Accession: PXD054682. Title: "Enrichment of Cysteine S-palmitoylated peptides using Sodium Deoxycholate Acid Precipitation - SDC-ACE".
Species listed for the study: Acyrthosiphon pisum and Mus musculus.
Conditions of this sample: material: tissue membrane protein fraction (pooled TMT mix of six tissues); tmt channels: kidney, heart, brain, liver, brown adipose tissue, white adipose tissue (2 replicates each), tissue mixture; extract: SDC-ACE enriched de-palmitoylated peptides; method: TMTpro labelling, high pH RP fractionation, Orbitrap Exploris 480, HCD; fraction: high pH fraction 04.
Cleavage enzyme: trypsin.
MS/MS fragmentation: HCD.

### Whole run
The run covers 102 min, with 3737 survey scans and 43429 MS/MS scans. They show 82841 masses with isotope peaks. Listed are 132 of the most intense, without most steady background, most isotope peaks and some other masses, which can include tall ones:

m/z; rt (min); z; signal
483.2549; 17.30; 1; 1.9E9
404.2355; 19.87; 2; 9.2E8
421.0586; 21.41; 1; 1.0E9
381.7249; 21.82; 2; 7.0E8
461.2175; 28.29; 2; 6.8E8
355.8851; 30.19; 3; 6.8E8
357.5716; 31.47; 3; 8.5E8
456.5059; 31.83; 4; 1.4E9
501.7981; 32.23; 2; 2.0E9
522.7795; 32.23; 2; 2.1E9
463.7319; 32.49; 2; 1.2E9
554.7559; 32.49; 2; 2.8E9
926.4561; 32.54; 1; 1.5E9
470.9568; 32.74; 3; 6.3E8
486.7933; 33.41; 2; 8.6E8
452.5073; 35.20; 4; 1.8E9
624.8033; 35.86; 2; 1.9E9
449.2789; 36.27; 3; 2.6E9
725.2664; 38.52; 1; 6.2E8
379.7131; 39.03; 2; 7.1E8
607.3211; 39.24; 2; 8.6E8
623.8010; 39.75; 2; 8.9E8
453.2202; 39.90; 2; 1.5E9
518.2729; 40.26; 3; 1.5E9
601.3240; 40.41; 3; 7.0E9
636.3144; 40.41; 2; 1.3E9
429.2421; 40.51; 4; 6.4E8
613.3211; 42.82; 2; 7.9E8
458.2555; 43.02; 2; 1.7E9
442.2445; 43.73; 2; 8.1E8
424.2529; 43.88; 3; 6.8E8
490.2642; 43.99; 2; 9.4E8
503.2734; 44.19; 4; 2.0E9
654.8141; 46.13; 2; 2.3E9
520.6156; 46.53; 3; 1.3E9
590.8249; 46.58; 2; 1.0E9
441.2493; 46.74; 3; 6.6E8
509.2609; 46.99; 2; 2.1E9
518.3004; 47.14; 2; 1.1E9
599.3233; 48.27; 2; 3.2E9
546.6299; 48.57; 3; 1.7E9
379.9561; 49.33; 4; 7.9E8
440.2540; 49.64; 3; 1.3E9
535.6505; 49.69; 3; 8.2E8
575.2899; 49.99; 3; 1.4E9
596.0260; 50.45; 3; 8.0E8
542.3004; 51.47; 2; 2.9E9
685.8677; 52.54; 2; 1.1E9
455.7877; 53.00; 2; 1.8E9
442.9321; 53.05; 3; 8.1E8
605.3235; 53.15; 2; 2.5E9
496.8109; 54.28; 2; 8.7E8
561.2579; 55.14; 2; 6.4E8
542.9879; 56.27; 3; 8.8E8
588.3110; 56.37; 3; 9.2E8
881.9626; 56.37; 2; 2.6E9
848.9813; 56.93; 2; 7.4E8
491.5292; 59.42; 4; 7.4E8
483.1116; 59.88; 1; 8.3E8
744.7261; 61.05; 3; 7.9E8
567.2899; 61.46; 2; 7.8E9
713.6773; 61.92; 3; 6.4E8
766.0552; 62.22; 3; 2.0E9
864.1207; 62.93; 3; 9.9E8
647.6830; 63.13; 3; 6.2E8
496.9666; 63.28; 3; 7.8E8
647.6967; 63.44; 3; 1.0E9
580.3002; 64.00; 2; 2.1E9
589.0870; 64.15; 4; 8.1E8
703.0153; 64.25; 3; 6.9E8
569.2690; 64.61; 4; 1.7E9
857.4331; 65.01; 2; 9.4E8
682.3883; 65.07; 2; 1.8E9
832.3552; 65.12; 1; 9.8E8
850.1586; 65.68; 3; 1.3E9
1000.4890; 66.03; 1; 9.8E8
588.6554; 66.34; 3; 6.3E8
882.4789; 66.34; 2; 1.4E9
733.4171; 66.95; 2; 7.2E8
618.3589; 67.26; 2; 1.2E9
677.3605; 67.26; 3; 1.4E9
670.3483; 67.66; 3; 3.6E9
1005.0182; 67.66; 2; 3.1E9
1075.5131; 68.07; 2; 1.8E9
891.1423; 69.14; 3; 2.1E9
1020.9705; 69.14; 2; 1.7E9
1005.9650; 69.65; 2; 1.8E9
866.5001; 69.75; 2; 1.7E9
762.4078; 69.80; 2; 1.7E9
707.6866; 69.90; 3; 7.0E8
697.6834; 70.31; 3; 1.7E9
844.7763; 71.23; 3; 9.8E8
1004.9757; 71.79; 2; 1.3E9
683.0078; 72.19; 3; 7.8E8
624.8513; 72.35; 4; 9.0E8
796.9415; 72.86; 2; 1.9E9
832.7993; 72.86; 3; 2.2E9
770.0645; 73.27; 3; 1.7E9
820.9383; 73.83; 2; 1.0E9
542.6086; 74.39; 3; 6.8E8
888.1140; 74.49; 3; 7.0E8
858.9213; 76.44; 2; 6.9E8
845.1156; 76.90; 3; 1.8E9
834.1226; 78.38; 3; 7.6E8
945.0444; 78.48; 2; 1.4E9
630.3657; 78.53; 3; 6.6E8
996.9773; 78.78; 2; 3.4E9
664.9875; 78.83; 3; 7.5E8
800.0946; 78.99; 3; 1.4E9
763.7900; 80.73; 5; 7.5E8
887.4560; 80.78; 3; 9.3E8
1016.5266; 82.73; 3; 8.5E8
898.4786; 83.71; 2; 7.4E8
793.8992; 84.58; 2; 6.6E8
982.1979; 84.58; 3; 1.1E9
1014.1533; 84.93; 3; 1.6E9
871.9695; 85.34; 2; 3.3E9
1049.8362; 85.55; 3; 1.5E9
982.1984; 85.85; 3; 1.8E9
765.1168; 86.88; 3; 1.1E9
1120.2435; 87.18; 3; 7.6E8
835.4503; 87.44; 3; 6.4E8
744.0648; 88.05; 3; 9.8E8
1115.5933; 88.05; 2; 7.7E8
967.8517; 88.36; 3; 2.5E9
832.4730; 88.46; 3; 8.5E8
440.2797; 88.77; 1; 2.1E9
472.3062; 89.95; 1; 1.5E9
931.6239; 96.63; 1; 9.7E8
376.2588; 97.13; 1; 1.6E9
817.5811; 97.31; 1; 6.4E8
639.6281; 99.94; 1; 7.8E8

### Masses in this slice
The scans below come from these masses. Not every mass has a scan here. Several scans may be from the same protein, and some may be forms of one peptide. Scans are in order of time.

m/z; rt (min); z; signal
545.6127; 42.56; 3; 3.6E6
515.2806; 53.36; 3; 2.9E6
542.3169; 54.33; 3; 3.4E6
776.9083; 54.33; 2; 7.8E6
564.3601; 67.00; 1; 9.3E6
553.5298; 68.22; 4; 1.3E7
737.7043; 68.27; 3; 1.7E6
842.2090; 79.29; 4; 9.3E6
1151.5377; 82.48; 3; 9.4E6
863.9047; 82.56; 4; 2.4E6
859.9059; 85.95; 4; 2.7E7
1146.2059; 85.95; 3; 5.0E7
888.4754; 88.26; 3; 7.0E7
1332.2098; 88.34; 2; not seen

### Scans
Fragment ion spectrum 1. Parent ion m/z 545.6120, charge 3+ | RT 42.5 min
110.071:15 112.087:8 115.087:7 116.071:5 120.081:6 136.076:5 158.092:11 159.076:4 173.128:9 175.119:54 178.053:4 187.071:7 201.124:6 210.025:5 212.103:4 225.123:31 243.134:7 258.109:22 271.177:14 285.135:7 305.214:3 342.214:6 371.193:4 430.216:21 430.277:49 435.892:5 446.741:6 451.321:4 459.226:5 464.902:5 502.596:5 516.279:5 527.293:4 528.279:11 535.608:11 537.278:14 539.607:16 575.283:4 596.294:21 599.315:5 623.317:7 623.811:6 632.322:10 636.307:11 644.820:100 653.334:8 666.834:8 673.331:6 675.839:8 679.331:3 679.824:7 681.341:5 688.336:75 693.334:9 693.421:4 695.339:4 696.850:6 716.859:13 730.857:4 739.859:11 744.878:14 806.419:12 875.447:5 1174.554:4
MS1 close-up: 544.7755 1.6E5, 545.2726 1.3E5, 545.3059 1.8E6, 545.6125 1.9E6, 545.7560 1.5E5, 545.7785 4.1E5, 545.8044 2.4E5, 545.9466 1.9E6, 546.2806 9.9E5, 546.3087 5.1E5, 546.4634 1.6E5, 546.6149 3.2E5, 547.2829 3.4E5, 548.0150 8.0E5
Marked peaks: y1 +R (175.119) | y5 (537.278) | y8++ +AQR (446.741) | y11++ +PC[Carbamidomethyl]R (653.334) | y11+++ (435.892) | y12++ +S (696.850) | y12+++ (464.902) | y13+++ +L (502.596) | b2 +[Acetyl]-SL (243.134) | b12++ (695.339) | b13++ +A (730.857) | y1-NH3 (158.092) | y8-NH3 (875.447) | y9-NH3++ (516.279) | y10-NH3++ (596.294) | y11-NH3++ (644.820) | y12-NH3++ (688.336) | y13-NH3++ (744.878) | b2-H2O (225.123) | p-H2O+++ (539.607) | int(SA) (159.076) | int(LS-CO) (173.128) | int(LS) (201.124) | imm. R-NH3 (112.087) | imm. F (120.081)
Proposed peptides:
#1 [Acetyl]-SLSPC[Carbamidomethyl]RAQRGFSAR, probable

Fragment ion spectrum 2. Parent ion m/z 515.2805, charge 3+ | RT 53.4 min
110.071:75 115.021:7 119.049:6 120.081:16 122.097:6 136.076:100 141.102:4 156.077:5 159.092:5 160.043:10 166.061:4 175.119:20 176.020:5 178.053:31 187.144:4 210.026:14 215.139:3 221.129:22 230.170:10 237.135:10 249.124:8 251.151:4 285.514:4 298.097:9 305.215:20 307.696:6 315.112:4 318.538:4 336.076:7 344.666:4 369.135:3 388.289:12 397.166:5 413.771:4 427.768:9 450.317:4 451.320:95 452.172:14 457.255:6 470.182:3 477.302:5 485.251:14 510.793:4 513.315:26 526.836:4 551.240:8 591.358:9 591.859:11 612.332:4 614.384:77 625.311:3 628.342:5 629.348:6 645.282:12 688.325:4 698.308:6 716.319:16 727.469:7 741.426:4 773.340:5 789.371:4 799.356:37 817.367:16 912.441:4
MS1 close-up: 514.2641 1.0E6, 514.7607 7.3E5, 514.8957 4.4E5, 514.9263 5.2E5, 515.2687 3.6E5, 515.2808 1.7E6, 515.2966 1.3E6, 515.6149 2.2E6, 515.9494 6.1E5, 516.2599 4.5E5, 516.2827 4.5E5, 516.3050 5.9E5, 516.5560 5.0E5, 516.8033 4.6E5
Marked peaks: y1 +K[TMTpro] (451.320) | y2 +Y (614.384) | y2++ (307.696) | y3 +I (727.469) | b2 +TF (249.124) | b4 +VH (485.251) | b5 +C[Carbamidomethyl] (645.282) | b6 +A (716.319) | b7 +T (817.367) | b6-H2O (698.308) | b7-H2O (799.356) | b8-H2O (912.441) | a2 (221.129) | a4 (457.255) | a6 (688.325) | a7 (789.371) | int(TI-CO) (187.144) | int(TI) (215.139) | int(VH) (237.135) | int(HC[Carbamidomethyl]) (298.097) | int(HC[Carbamidomethyl]A) (369.135) | int(VHC[Carbamidomethyl]) (397.166) | int(HC[Carbamidomethyl]AT) (470.182) | imm. H (110.071) | imm. F (120.081) | imm. Y (136.076) | tag ion (305.215)
Proposed peptides:
#1 TFVHC[Carbamidomethyl]ATIYK[TMTpro], secure
Protein: Mitochondrial Rho GTPase 2 (Rhot2, Q8JZN7)

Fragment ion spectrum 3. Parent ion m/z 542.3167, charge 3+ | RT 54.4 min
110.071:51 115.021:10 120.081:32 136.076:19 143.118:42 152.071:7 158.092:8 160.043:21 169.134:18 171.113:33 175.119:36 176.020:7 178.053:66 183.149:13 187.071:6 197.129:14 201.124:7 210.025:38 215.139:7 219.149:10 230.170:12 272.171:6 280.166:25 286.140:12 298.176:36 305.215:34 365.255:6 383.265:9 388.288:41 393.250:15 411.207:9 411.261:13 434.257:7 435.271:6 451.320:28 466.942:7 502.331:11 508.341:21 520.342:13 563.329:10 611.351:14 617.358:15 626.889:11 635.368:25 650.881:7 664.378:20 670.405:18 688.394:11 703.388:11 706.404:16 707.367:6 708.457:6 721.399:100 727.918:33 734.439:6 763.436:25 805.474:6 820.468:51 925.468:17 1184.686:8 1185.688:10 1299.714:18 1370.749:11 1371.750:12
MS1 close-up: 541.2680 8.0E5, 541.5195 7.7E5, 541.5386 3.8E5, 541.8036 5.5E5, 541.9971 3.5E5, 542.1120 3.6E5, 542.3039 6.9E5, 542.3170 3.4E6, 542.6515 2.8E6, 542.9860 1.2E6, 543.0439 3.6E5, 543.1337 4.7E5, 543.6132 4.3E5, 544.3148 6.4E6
Marked peaks: y1 +R (175.119) | y3 +FI (435.271) | y4 +Q (563.329) | y5 +T (664.378) | y6 +G (721.399) | y7 +V (820.468) | y8++ +K[TMTpro] (626.889) | y9++ +S (670.405) | y10++ +D (727.918) | y11++ +A (763.436) | b2 +VA (171.113) | b3 +D (286.140) | b5 +SK[TMTpro] (805.474) | y1-NH3 (158.092) | y6-H2O (703.388) | a2 (143.118) | int(DSK[TMTpro]-H2O) (617.358) | int(DSK[TMTpro]) (635.368) | int(ADSK[TMTpro]) (706.404) | int(DSK[TMTpro]V) (734.439) | imm. F (120.081) | tag ion (305.215)
Proposed peptides:
#1 VADSK[TMTpro]VGTQFIR, secure
Protein: Broad substrate specificity ATP-binding cassette transporter ABCG2 (Abcg2, Q7TMS5)

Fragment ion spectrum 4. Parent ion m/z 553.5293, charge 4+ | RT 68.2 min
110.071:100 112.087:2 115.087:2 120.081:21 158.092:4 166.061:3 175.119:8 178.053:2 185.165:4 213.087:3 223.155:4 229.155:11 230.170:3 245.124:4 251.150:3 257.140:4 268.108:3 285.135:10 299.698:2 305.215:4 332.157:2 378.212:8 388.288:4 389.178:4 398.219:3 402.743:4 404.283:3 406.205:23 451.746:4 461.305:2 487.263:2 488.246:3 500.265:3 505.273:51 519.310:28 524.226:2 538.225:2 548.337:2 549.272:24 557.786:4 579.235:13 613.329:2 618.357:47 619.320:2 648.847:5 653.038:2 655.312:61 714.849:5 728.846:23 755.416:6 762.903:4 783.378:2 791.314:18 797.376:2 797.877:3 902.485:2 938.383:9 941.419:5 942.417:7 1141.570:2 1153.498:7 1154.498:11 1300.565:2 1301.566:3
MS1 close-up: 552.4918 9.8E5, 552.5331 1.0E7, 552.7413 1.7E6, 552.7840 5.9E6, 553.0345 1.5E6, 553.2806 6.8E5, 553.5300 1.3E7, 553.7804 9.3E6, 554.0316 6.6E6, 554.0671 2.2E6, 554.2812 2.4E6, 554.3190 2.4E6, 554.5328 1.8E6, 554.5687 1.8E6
Marked peaks: y1 +R (175.119) | y4 +GSS (406.205) | y5 +V (505.273) | y6 +L (618.357) | y7 +H (755.416) | y7++ (378.212) | y8 +F (902.485) | y8++ (451.746) | y10++ +PD (557.786) | b1 +[TMTpro]-V (404.283) | b2 +D (519.310) | b6++ (549.272) | b8++ +PD (655.312) | b9++ +F (728.846) | b10++ +H (797.376) | y1-NH3 (158.092) | y2-NH3 (245.124) | y3-NH3 (332.157) | y4-NH3 (389.178) | y5-H2O (487.263) | y5-NH3 (488.246) | int(DP) (213.087) | int(HL-CO) (223.155) | int(HL) (251.150) | int(FH-CO) (257.140) | int(FH) (285.135) | int(FHL) (398.219) | int(DFRC[Carbamidomethyl]) (579.235) | imm. H (110.071) | imm. R-NH3 (112.087) | imm. F (120.081) | tag ion (305.215) | b10++ 13C (797.877)
Proposed peptides:
#1 [TMTpro]-VDFRC[Carbamidomethyl]DPDFHLVGSSR, secure
Protein: Gamma-aminobutyric acid type B receptor subunit 1 (Gabbr1, Q9WV18)

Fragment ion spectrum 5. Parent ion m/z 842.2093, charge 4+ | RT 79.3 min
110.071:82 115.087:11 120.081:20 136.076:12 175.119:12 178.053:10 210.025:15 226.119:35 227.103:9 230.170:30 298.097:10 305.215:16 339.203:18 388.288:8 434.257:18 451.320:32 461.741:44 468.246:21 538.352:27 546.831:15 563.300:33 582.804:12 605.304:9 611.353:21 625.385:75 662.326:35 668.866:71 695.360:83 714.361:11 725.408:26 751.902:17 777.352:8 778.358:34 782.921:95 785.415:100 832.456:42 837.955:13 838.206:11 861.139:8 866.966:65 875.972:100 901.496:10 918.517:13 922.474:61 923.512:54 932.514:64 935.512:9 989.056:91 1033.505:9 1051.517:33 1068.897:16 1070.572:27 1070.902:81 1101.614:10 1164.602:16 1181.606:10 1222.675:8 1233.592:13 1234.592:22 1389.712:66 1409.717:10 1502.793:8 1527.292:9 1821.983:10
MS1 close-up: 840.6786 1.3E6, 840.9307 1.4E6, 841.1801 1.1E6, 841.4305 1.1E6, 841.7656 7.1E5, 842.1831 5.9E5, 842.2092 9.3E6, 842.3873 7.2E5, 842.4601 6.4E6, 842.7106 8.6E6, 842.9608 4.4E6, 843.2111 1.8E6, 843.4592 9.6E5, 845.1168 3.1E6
Marked peaks: y1 +K[TMTpro] (451.320) | y2 +S (538.352) | y3 +S (625.385) | y4 +C[Carbamidomethyl] (785.415) | y5 +H (922.474) | y5++ (461.741) | y6 +E (1051.517) | y7 +L (1164.602) | y7++ (582.804) | y9 +PQ (1389.712) | y9++ (695.360) | y10 +L (1502.793) | y10++ (751.902) | y13++ +VSI (901.496) | b1 +[TMTpro]-E (434.257) | b2 +E (563.300) | b4++ +PK[TMTpro] (546.831) | b5++ +E (611.353) | b6++ +D (668.866) | b7++ +I (725.408) | b8++ +D (782.921) | b9++ +V (832.456) | b10++ +S (875.972) | b11++ +I (932.514) | b12++ +L (989.056) | b14++ +PQ (1101.614) | b16++ +LE (1222.675) | b17+++ +H (861.139) | y6-H2O (1033.505) | b10-H2O++ (866.966) | b11-H2O++ (923.512) | p-NH3++++ (837.955) | int(PQ) (226.119) | int(EP) (227.103) | int(HC[Carbamidomethyl]) (298.097) | int(LPQ) (339.203) | int(PQLE) (468.246) | int(PQLEH) (605.304) | imm. H (110.071) | tag ion (305.215) | p-NH3++++ 13C (838.206)
Proposed peptides:
#1 [TMTpro]-EEPK[TMTpro]EDIDVSILPQLEHC[Carbamidomethyl]SSK[TMTpro], secure
Protein: Gamma-aminobutyric acid type B receptor subunit 1 (Gabbr1, Q9WV18)

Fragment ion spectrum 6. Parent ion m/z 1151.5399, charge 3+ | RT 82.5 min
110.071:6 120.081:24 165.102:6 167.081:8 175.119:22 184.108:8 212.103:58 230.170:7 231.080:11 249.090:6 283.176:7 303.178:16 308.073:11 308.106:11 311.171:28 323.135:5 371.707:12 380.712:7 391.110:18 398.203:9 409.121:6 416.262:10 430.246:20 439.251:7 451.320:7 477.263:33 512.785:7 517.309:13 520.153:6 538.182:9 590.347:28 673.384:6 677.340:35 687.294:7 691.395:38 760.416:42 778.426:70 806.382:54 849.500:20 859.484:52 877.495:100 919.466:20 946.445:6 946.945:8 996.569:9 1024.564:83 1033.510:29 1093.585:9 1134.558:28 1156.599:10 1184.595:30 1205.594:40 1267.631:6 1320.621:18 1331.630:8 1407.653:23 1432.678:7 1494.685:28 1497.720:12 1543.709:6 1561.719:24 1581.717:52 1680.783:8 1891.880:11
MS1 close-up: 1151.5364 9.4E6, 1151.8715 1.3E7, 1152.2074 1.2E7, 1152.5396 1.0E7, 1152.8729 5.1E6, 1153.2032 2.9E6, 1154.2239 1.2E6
Marked peaks: y1 +R (175.119) | y2 +Q (303.178) | y3 +I (416.262) | y4 +T (517.309) | y5 +C[Carbamidomethyl] (677.340) | y6 +E (806.382) | y7 +I (919.466) | y8 +N (1033.510) | y9 +T (1134.558) | y10 +A (1205.594) | y11 +D (1320.621) | y12 +S (1407.653) | y13 +S (1494.685) | y14 +S (1581.717) | y15 +V (1680.783) | y17 +PN (1891.880) | y17++ (946.445) | b2 +[TMTpro]-GD (477.263) | b3 +I (590.347) | b4 +T (691.395) | b5 +S (778.426) | b6 +V (877.495) | b7 +F (1024.564) | b8 +C[Carbamidomethyl] (1184.595) | b9 +M[Oxidation] (1331.630) | b10 +T (1432.678) | b11 +E (1561.719) | b4-H2O (673.384) | b5-H2O (760.416) | b6-H2O (859.484) | b9-CH4SO (1267.631) | b11-CH4SO (1497.720) | b11-H2O (1543.709) | a6 (849.500) | a7 (996.569) | a8 (1156.599) | int(PN-CO) (184.108) | int(PN) (212.103) | int(M[Oxidation]T-H2O) (231.080) | int(M[Oxidation]T) (249.090) | int(C[Carbamidomethyl]M[Oxidation]) (308.073) | int(FC[Carbamidomethyl]) (308.106) | int(PNV) (311.171) | int(C[Carbamidomethyl]M[Oxidation]T-H2O) (391.110) | int(PNVS) (398.203) | int(C[Carbamidomethyl]M[Oxidation]T) (409.121) | imm. F (120.081) | y17++ 13C (946.945)
Proposed peptides:
#1 [TMTpro]-GDITSVFC[Carbamidomethyl]M[Oxidation]TEPNVSSSDATNIEC[Carbamidomethyl]TIQR, secure
Protein: Acyl-CoA dehydrogenase family member 11 (Acad11, Q80XL6)

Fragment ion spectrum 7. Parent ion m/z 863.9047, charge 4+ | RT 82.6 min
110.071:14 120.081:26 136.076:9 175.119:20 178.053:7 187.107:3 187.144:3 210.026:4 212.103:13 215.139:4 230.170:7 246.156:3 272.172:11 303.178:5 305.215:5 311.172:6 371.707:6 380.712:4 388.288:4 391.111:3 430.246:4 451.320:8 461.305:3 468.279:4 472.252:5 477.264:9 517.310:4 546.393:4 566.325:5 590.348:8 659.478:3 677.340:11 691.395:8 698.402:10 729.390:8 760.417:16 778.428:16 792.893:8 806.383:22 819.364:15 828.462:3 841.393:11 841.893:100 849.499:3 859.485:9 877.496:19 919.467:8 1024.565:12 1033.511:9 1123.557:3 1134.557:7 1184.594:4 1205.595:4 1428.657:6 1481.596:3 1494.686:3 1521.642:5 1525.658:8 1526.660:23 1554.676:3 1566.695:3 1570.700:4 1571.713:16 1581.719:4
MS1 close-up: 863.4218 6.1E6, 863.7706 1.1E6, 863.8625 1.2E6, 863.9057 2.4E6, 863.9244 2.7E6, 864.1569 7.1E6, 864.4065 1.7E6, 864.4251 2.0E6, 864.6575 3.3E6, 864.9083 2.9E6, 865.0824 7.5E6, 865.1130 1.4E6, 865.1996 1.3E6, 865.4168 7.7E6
The same neutral mass as scan 6, in a different charge state and at about the same time. Shared peaks include scan 6's y5, y6, y7, y8, y9, y10, y13 and y14.
Marked peaks: y1 +R (175.119) | y2 +Q (303.178) | y4 +TI (517.310) | y5 +C[Carbamidomethyl] (677.340) | y6 +E (806.383) | y7 +I (919.467) | y8 +N (1033.511) | y9 +T (1134.557) | y10 +A (1205.595) | y13 +SSD (1494.686) | y14 +S (1581.719) | b2 +[TMTpro]-GD (477.264) | b3 +I (590.348) | b4 +T (691.395) | b5 +S (778.428) | b6 +V (877.496) | b7 +F (1024.565) | b8 +C[Carbamidomethyl] (1184.594) | b5-H2O (760.417) | b6-H2O (859.485) | a6 (849.499) | int(PNV) (311.172) | imm. F (120.081) | tag ion (305.215)
Proposed peptides:
#1 [TMTpro]-GDITSVFC[Carbamidomethyl]M[Oxidation]TEPNVSSSDATNIEC[Carbamidomethyl]TIQR, secure
Protein: Acyl-CoA dehydrogenase family member 11 (Acad11, Q80XL6)

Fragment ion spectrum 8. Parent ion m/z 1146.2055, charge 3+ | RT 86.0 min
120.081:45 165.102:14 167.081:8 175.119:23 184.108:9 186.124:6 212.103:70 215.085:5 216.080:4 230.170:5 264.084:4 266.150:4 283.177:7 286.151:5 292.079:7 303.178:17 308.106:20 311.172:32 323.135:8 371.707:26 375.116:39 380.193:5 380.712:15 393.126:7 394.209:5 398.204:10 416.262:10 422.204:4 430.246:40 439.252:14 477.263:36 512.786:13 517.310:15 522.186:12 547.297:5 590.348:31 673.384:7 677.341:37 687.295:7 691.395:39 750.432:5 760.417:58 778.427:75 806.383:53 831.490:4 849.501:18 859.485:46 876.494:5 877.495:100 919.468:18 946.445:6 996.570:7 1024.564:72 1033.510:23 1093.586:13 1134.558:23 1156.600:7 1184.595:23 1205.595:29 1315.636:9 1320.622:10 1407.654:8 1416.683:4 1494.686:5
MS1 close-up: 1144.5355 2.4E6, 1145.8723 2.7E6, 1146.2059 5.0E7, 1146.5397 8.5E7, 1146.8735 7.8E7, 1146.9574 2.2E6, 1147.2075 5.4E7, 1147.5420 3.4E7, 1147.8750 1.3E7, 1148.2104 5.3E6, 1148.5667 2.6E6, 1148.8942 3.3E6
Against scan 7, the neutral mass is about 16.00 Da lighter. The peaks in common include scan 7's y4, y5, y6, y7, y8, y9, y10 and y13.
Marked peaks: y1 +R (175.119) | y2 +Q (303.178) | y3 +I (416.262) | y4 +T (517.310) | y5 +C[Carbamidomethyl] (677.341) | y6 +E (806.383) | y7 +I (919.468) | y8 +N (1033.510) | y9 +T (1134.558) | y10 +A (1205.595) | y11 +D (1320.622) | y12 +S (1407.654) | y13 +S (1494.686) | y17++ (946.445) | b2 +[TMTpro]-GD (477.263) | b3 +I (590.348) | b4 +T (691.395) | b5 +S (778.427) | b6 +V (877.495) | b7 +F (1024.564) | b8 +C[Carbamidomethyl] (1184.595) | b9 +M (1315.636) | b10 +T (1416.683) | y2-NH3 (286.151) | b4-H2O (673.384) | b5-H2O (760.417) | b6-H2O (859.485) | a5 (750.432) | a6 (849.501) | a7 (996.570) | a8 (1156.600) | int(PN-CO) (184.108) | int(PN) (212.103) | int(C[Carbamidomethyl]M-CO) (264.084) | int(C[Carbamidomethyl]M) (292.079) | int(FC[Carbamidomethyl]) (308.106) | int(PNV) (311.172) | int(C[Carbamidomethyl]MT-H2O) (375.116) | int(C[Carbamidomethyl]MT) (393.126) | int(PNVS) (398.204) | imm. F (120.081)
Proposed peptides:
#1 [TMTpro]-GDITSVFC[Carbamidomethyl]MTEPNVSSSDATNIEC[Carbamidomethyl]TIQR, secure
Protein: Acyl-CoA dehydrogenase family member 11 (Acad11, Q80XL6)

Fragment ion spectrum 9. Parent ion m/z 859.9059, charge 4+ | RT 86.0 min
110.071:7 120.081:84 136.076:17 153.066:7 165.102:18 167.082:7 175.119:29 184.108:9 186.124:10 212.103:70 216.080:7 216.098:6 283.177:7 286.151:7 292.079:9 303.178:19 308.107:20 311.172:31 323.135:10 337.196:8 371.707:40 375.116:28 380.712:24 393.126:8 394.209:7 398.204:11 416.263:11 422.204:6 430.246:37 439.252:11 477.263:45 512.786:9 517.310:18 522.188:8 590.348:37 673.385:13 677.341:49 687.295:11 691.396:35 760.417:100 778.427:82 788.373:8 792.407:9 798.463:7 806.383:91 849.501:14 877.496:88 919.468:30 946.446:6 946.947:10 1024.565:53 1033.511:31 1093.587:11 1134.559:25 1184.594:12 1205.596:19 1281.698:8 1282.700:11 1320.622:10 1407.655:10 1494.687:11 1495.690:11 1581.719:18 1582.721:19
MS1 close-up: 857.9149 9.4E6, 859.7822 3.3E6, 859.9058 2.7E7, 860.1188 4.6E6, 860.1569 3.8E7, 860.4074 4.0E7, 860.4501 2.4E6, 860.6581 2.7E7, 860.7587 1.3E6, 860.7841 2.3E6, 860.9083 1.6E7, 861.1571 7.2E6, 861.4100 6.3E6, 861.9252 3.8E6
The same neutral mass as scan 8, at another charge and at about the same time. Recurring here: that scan's y7, y8, y9, y10, y11, y12, y13 and y17++.
Marked peaks: y1 +R (175.119) | y2 +Q (303.178) | y3 +I (416.263) | y4 +T (517.310) | y5 +C[Carbamidomethyl] (677.341) | y6 +E (806.383) | y7 +I (919.468) | y8 +N (1033.511) | y9 +T (1134.559) | y10 +A (1205.596) | y11 +D (1320.622) | y12 +S (1407.655) | y13 +S (1494.687) | y14 +S (1581.719) | y17++ +PNV (946.446) | b2 +[TMTpro]-GD (477.263) | b3 +I (590.348) | b4 +T (691.396) | b5 +S (778.427) | b6 +V (877.496) | b7 +F (1024.565) | b8 +C[Carbamidomethyl] (1184.594) | y2-NH3 (286.151) | y6-H2O (788.373) | b4-H2O (673.385) | b5-H2O (760.417) | a6 (849.501) | int(PN-CO) (184.108) | int(PN) (212.103) | int(TN) (216.098) | int(C[Carbamidomethyl]M) (292.079) | int(FC[Carbamidomethyl]) (308.107) | int(PNV) (311.172) | int(C[Carbamidomethyl]MT-H2O) (375.116) | int(C[Carbamidomethyl]MT) (393.126) | int(PNVS) (398.204) | imm. F (120.081) | y17++ 13C (946.947) | y13 13C (1495.690) | y14 13C (1582.721)
Proposed peptides:
#1 [TMTpro]-GDITSVFC[Carbamidomethyl]MTEPNVSSSDATNIEC[Carbamidomethyl]TIQR, secure
Protein: Acyl-CoA dehydrogenase family member 11 (Acad11, Q80XL6)

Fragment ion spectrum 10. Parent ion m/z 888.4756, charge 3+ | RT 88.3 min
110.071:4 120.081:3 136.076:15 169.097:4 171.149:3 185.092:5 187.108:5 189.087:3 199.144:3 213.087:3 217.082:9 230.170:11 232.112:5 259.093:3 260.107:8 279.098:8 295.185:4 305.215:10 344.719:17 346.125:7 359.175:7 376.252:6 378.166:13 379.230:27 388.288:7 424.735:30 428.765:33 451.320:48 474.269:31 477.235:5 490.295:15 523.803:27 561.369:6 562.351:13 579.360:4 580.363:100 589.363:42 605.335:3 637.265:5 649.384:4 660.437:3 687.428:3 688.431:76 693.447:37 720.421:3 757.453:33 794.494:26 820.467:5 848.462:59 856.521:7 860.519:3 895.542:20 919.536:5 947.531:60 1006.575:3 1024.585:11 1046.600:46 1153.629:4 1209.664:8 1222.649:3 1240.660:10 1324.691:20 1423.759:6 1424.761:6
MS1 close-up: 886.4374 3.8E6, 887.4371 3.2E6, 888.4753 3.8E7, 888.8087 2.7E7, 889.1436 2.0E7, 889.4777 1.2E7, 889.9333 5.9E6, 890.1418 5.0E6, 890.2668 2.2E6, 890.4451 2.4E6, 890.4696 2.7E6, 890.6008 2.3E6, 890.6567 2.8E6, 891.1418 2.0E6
Marked peaks: y1 +K[TMTpro] (451.320) | y2 +E (580.363) | y3 +I (693.447) | y4 +T (794.494) | y5 +T (895.542) | y6 +E (1024.585) | y7 +E (1153.629) | y8 +S (1240.660) | b1 +[TMTpro]-A (376.252) | b2 +N (490.295) | b3 +V (589.363) | b4 +V (688.431) | b5 +C[Carbamidomethyl] (848.462) | b6 +V (947.531) | b7 +V (1046.600) | b8 +Y (1209.664) | b9 +D (1324.691) | b10 +V (1423.759) | y2-H2O (562.351) | y6-H2O (1006.575) | y8-H2O (1222.649) | a3 (561.369) | a4 (660.437) | a5 (820.467) | a6 (919.536) | int(VS-H2O) (169.097) | int(VV-CO) (171.149) | int(VS) (187.108) | int(SE-CO) (189.087) | int(VV) (199.144) | int(SE) (217.082) | int(VC[Carbamidomethyl]-CO) (232.112) | int(EE) (259.093) | int(VC[Carbamidomethyl]) (260.107) | int(YD) (279.098) | int(SEE) (346.125) | int(VVC[Carbamidomethyl]) (359.175) | int(VYD) (378.166) | int(VVYD) (477.235) | imm. Y (136.076) | tag ion (305.215) | b10 13C (1424.761)
Proposed peptides:
#1 [TMTpro]-ANVVC[Carbamidomethyl]VVYDVSEETTIEK[TMTpro], secure
Protein: Mitochondrial Rho GTPase 2 (Rhot2, Q8JZN7)

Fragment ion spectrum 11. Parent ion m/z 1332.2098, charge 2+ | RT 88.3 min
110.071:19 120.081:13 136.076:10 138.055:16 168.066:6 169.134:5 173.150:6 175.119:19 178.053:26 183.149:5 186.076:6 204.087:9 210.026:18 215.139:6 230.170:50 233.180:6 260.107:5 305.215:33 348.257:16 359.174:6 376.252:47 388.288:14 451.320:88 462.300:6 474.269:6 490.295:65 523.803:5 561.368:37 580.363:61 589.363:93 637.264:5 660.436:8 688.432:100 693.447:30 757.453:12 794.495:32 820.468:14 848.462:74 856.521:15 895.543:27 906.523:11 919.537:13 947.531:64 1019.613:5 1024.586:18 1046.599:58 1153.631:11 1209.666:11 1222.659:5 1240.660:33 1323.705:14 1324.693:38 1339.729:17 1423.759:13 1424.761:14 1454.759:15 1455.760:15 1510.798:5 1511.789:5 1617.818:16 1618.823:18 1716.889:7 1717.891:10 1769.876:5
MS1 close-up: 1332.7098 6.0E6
Same neutral mass as scan 10, at another charge and at about the same time. Recurring here: that scan's y1, y2, y3, y4, y5, y6, y7 and y8.
Marked peaks: y1 +K[TMTpro] (451.320) | y2 +E (580.363) | y3 +I (693.447) | y4 +T (794.495) | y5 +T (895.543) | y6 +E (1024.586) | y7 +E (1153.631) | y8 +S (1240.660) | y9 +V (1339.729) | y10 +D (1454.759) | y11 +Y (1617.818) | y12 +V (1716.889) | b1 +[TMTpro]-A (376.252) | b2 +N (490.295) | b3 +V (589.363) | b4 +V (688.432) | b5 +C[Carbamidomethyl] (848.462) | b6 +V (947.531) | b7 +V (1046.599) | b8 +Y (1209.666) | b9 +D (1324.693) | b10 +V (1423.759) | b11 +S (1510.798) | y8-H2O (1222.659) | a1 (348.257) | a2 (462.300) | a3 (561.368) | a4 (660.436) | a5 (820.468) | a6 (919.537) | p-NH3++ (1323.705) | int(TI) (215.139) | int(VC[Carbamidomethyl]) (260.107) | int(VVC[Carbamidomethyl]) (359.174) | imm. Y (136.076) | tag ion (305.215) | b10 13C (1424.761) | y10 13C (1455.760) | b11 13C (1511.789) | y11 13C (1618.823) | y12 13C (1717.891)
Proposed peptides:
#1 [TMTpro]-ANVVC[Carbamidomethyl]VVYDVSEETTIEK[TMTpro], secure
Protein: Mitochondrial Rho GTPase 2 (Rhot2, Q8JZN7)

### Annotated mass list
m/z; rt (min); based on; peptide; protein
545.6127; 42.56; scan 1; [Acetyl]-SLSPC[Carbamidomethyl]RAQRGFSAR; -
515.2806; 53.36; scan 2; TFVHC[Carbamidomethyl]ATIYK[TMTpro]; Rhot2
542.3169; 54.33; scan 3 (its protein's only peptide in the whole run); VADSK[TMTpro]VGTQFIR; Abcg2 (rests on one peptide)
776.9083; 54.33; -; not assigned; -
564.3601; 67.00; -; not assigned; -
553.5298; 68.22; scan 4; [TMTpro]-VDFRC[Carbamidomethyl]DPDFHLVGSSR; Gabbr1
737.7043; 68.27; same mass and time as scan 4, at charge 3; [TMTpro]-VDFRC[Carbamidomethyl]DPDFHLVGSSR; Gabbr1
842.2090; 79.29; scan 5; [TMTpro]-EEPK[TMTpro]EDIDVSILPQLEHC[Carbamidomethyl]SSK[TMTpro]; Gabbr1
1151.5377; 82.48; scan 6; [TMTpro]-GDITSVFC[Carbamidomethyl]M[Oxidation]TEPNVSSSDATNIEC[Carbamidomethyl]TIQR; Acad11
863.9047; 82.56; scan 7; [TMTpro]-GDITSVFC[Carbamidomethyl]M[Oxidation]TEPNVSSSDATNIEC[Carbamidomethyl]TIQR; Acad11
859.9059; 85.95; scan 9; [TMTpro]-GDITSVFC[Carbamidomethyl]MTEPNVSSSDATNIEC[Carbamidomethyl]TIQR; Acad11
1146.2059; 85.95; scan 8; [TMTpro]-GDITSVFC[Carbamidomethyl]MTEPNVSSSDATNIEC[Carbamidomethyl]TIQR; Acad11
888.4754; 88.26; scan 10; [TMTpro]-ANVVC[Carbamidomethyl]VVYDVSEETTIEK[TMTpro]; Rhot2
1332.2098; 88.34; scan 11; [TMTpro]-ANVVC[Carbamidomethyl]VVYDVSEETTIEK[TMTpro]; Rhot2

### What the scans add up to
- Scans 2, 10 and 11: 2 peptides of Mitochondrial Rho GTPase 2 (Rhot2, Q8JZN7). These scans cover residues 75-92 and 502-511 of its 620 residues.
- Scans 4 and 5: 2 peptides of Gamma-aminobutyric acid type B receptor subunit 1 (Gabbr1, Q9WV18). These scans cover residues 126-141 and 743-763 of its 960 residues.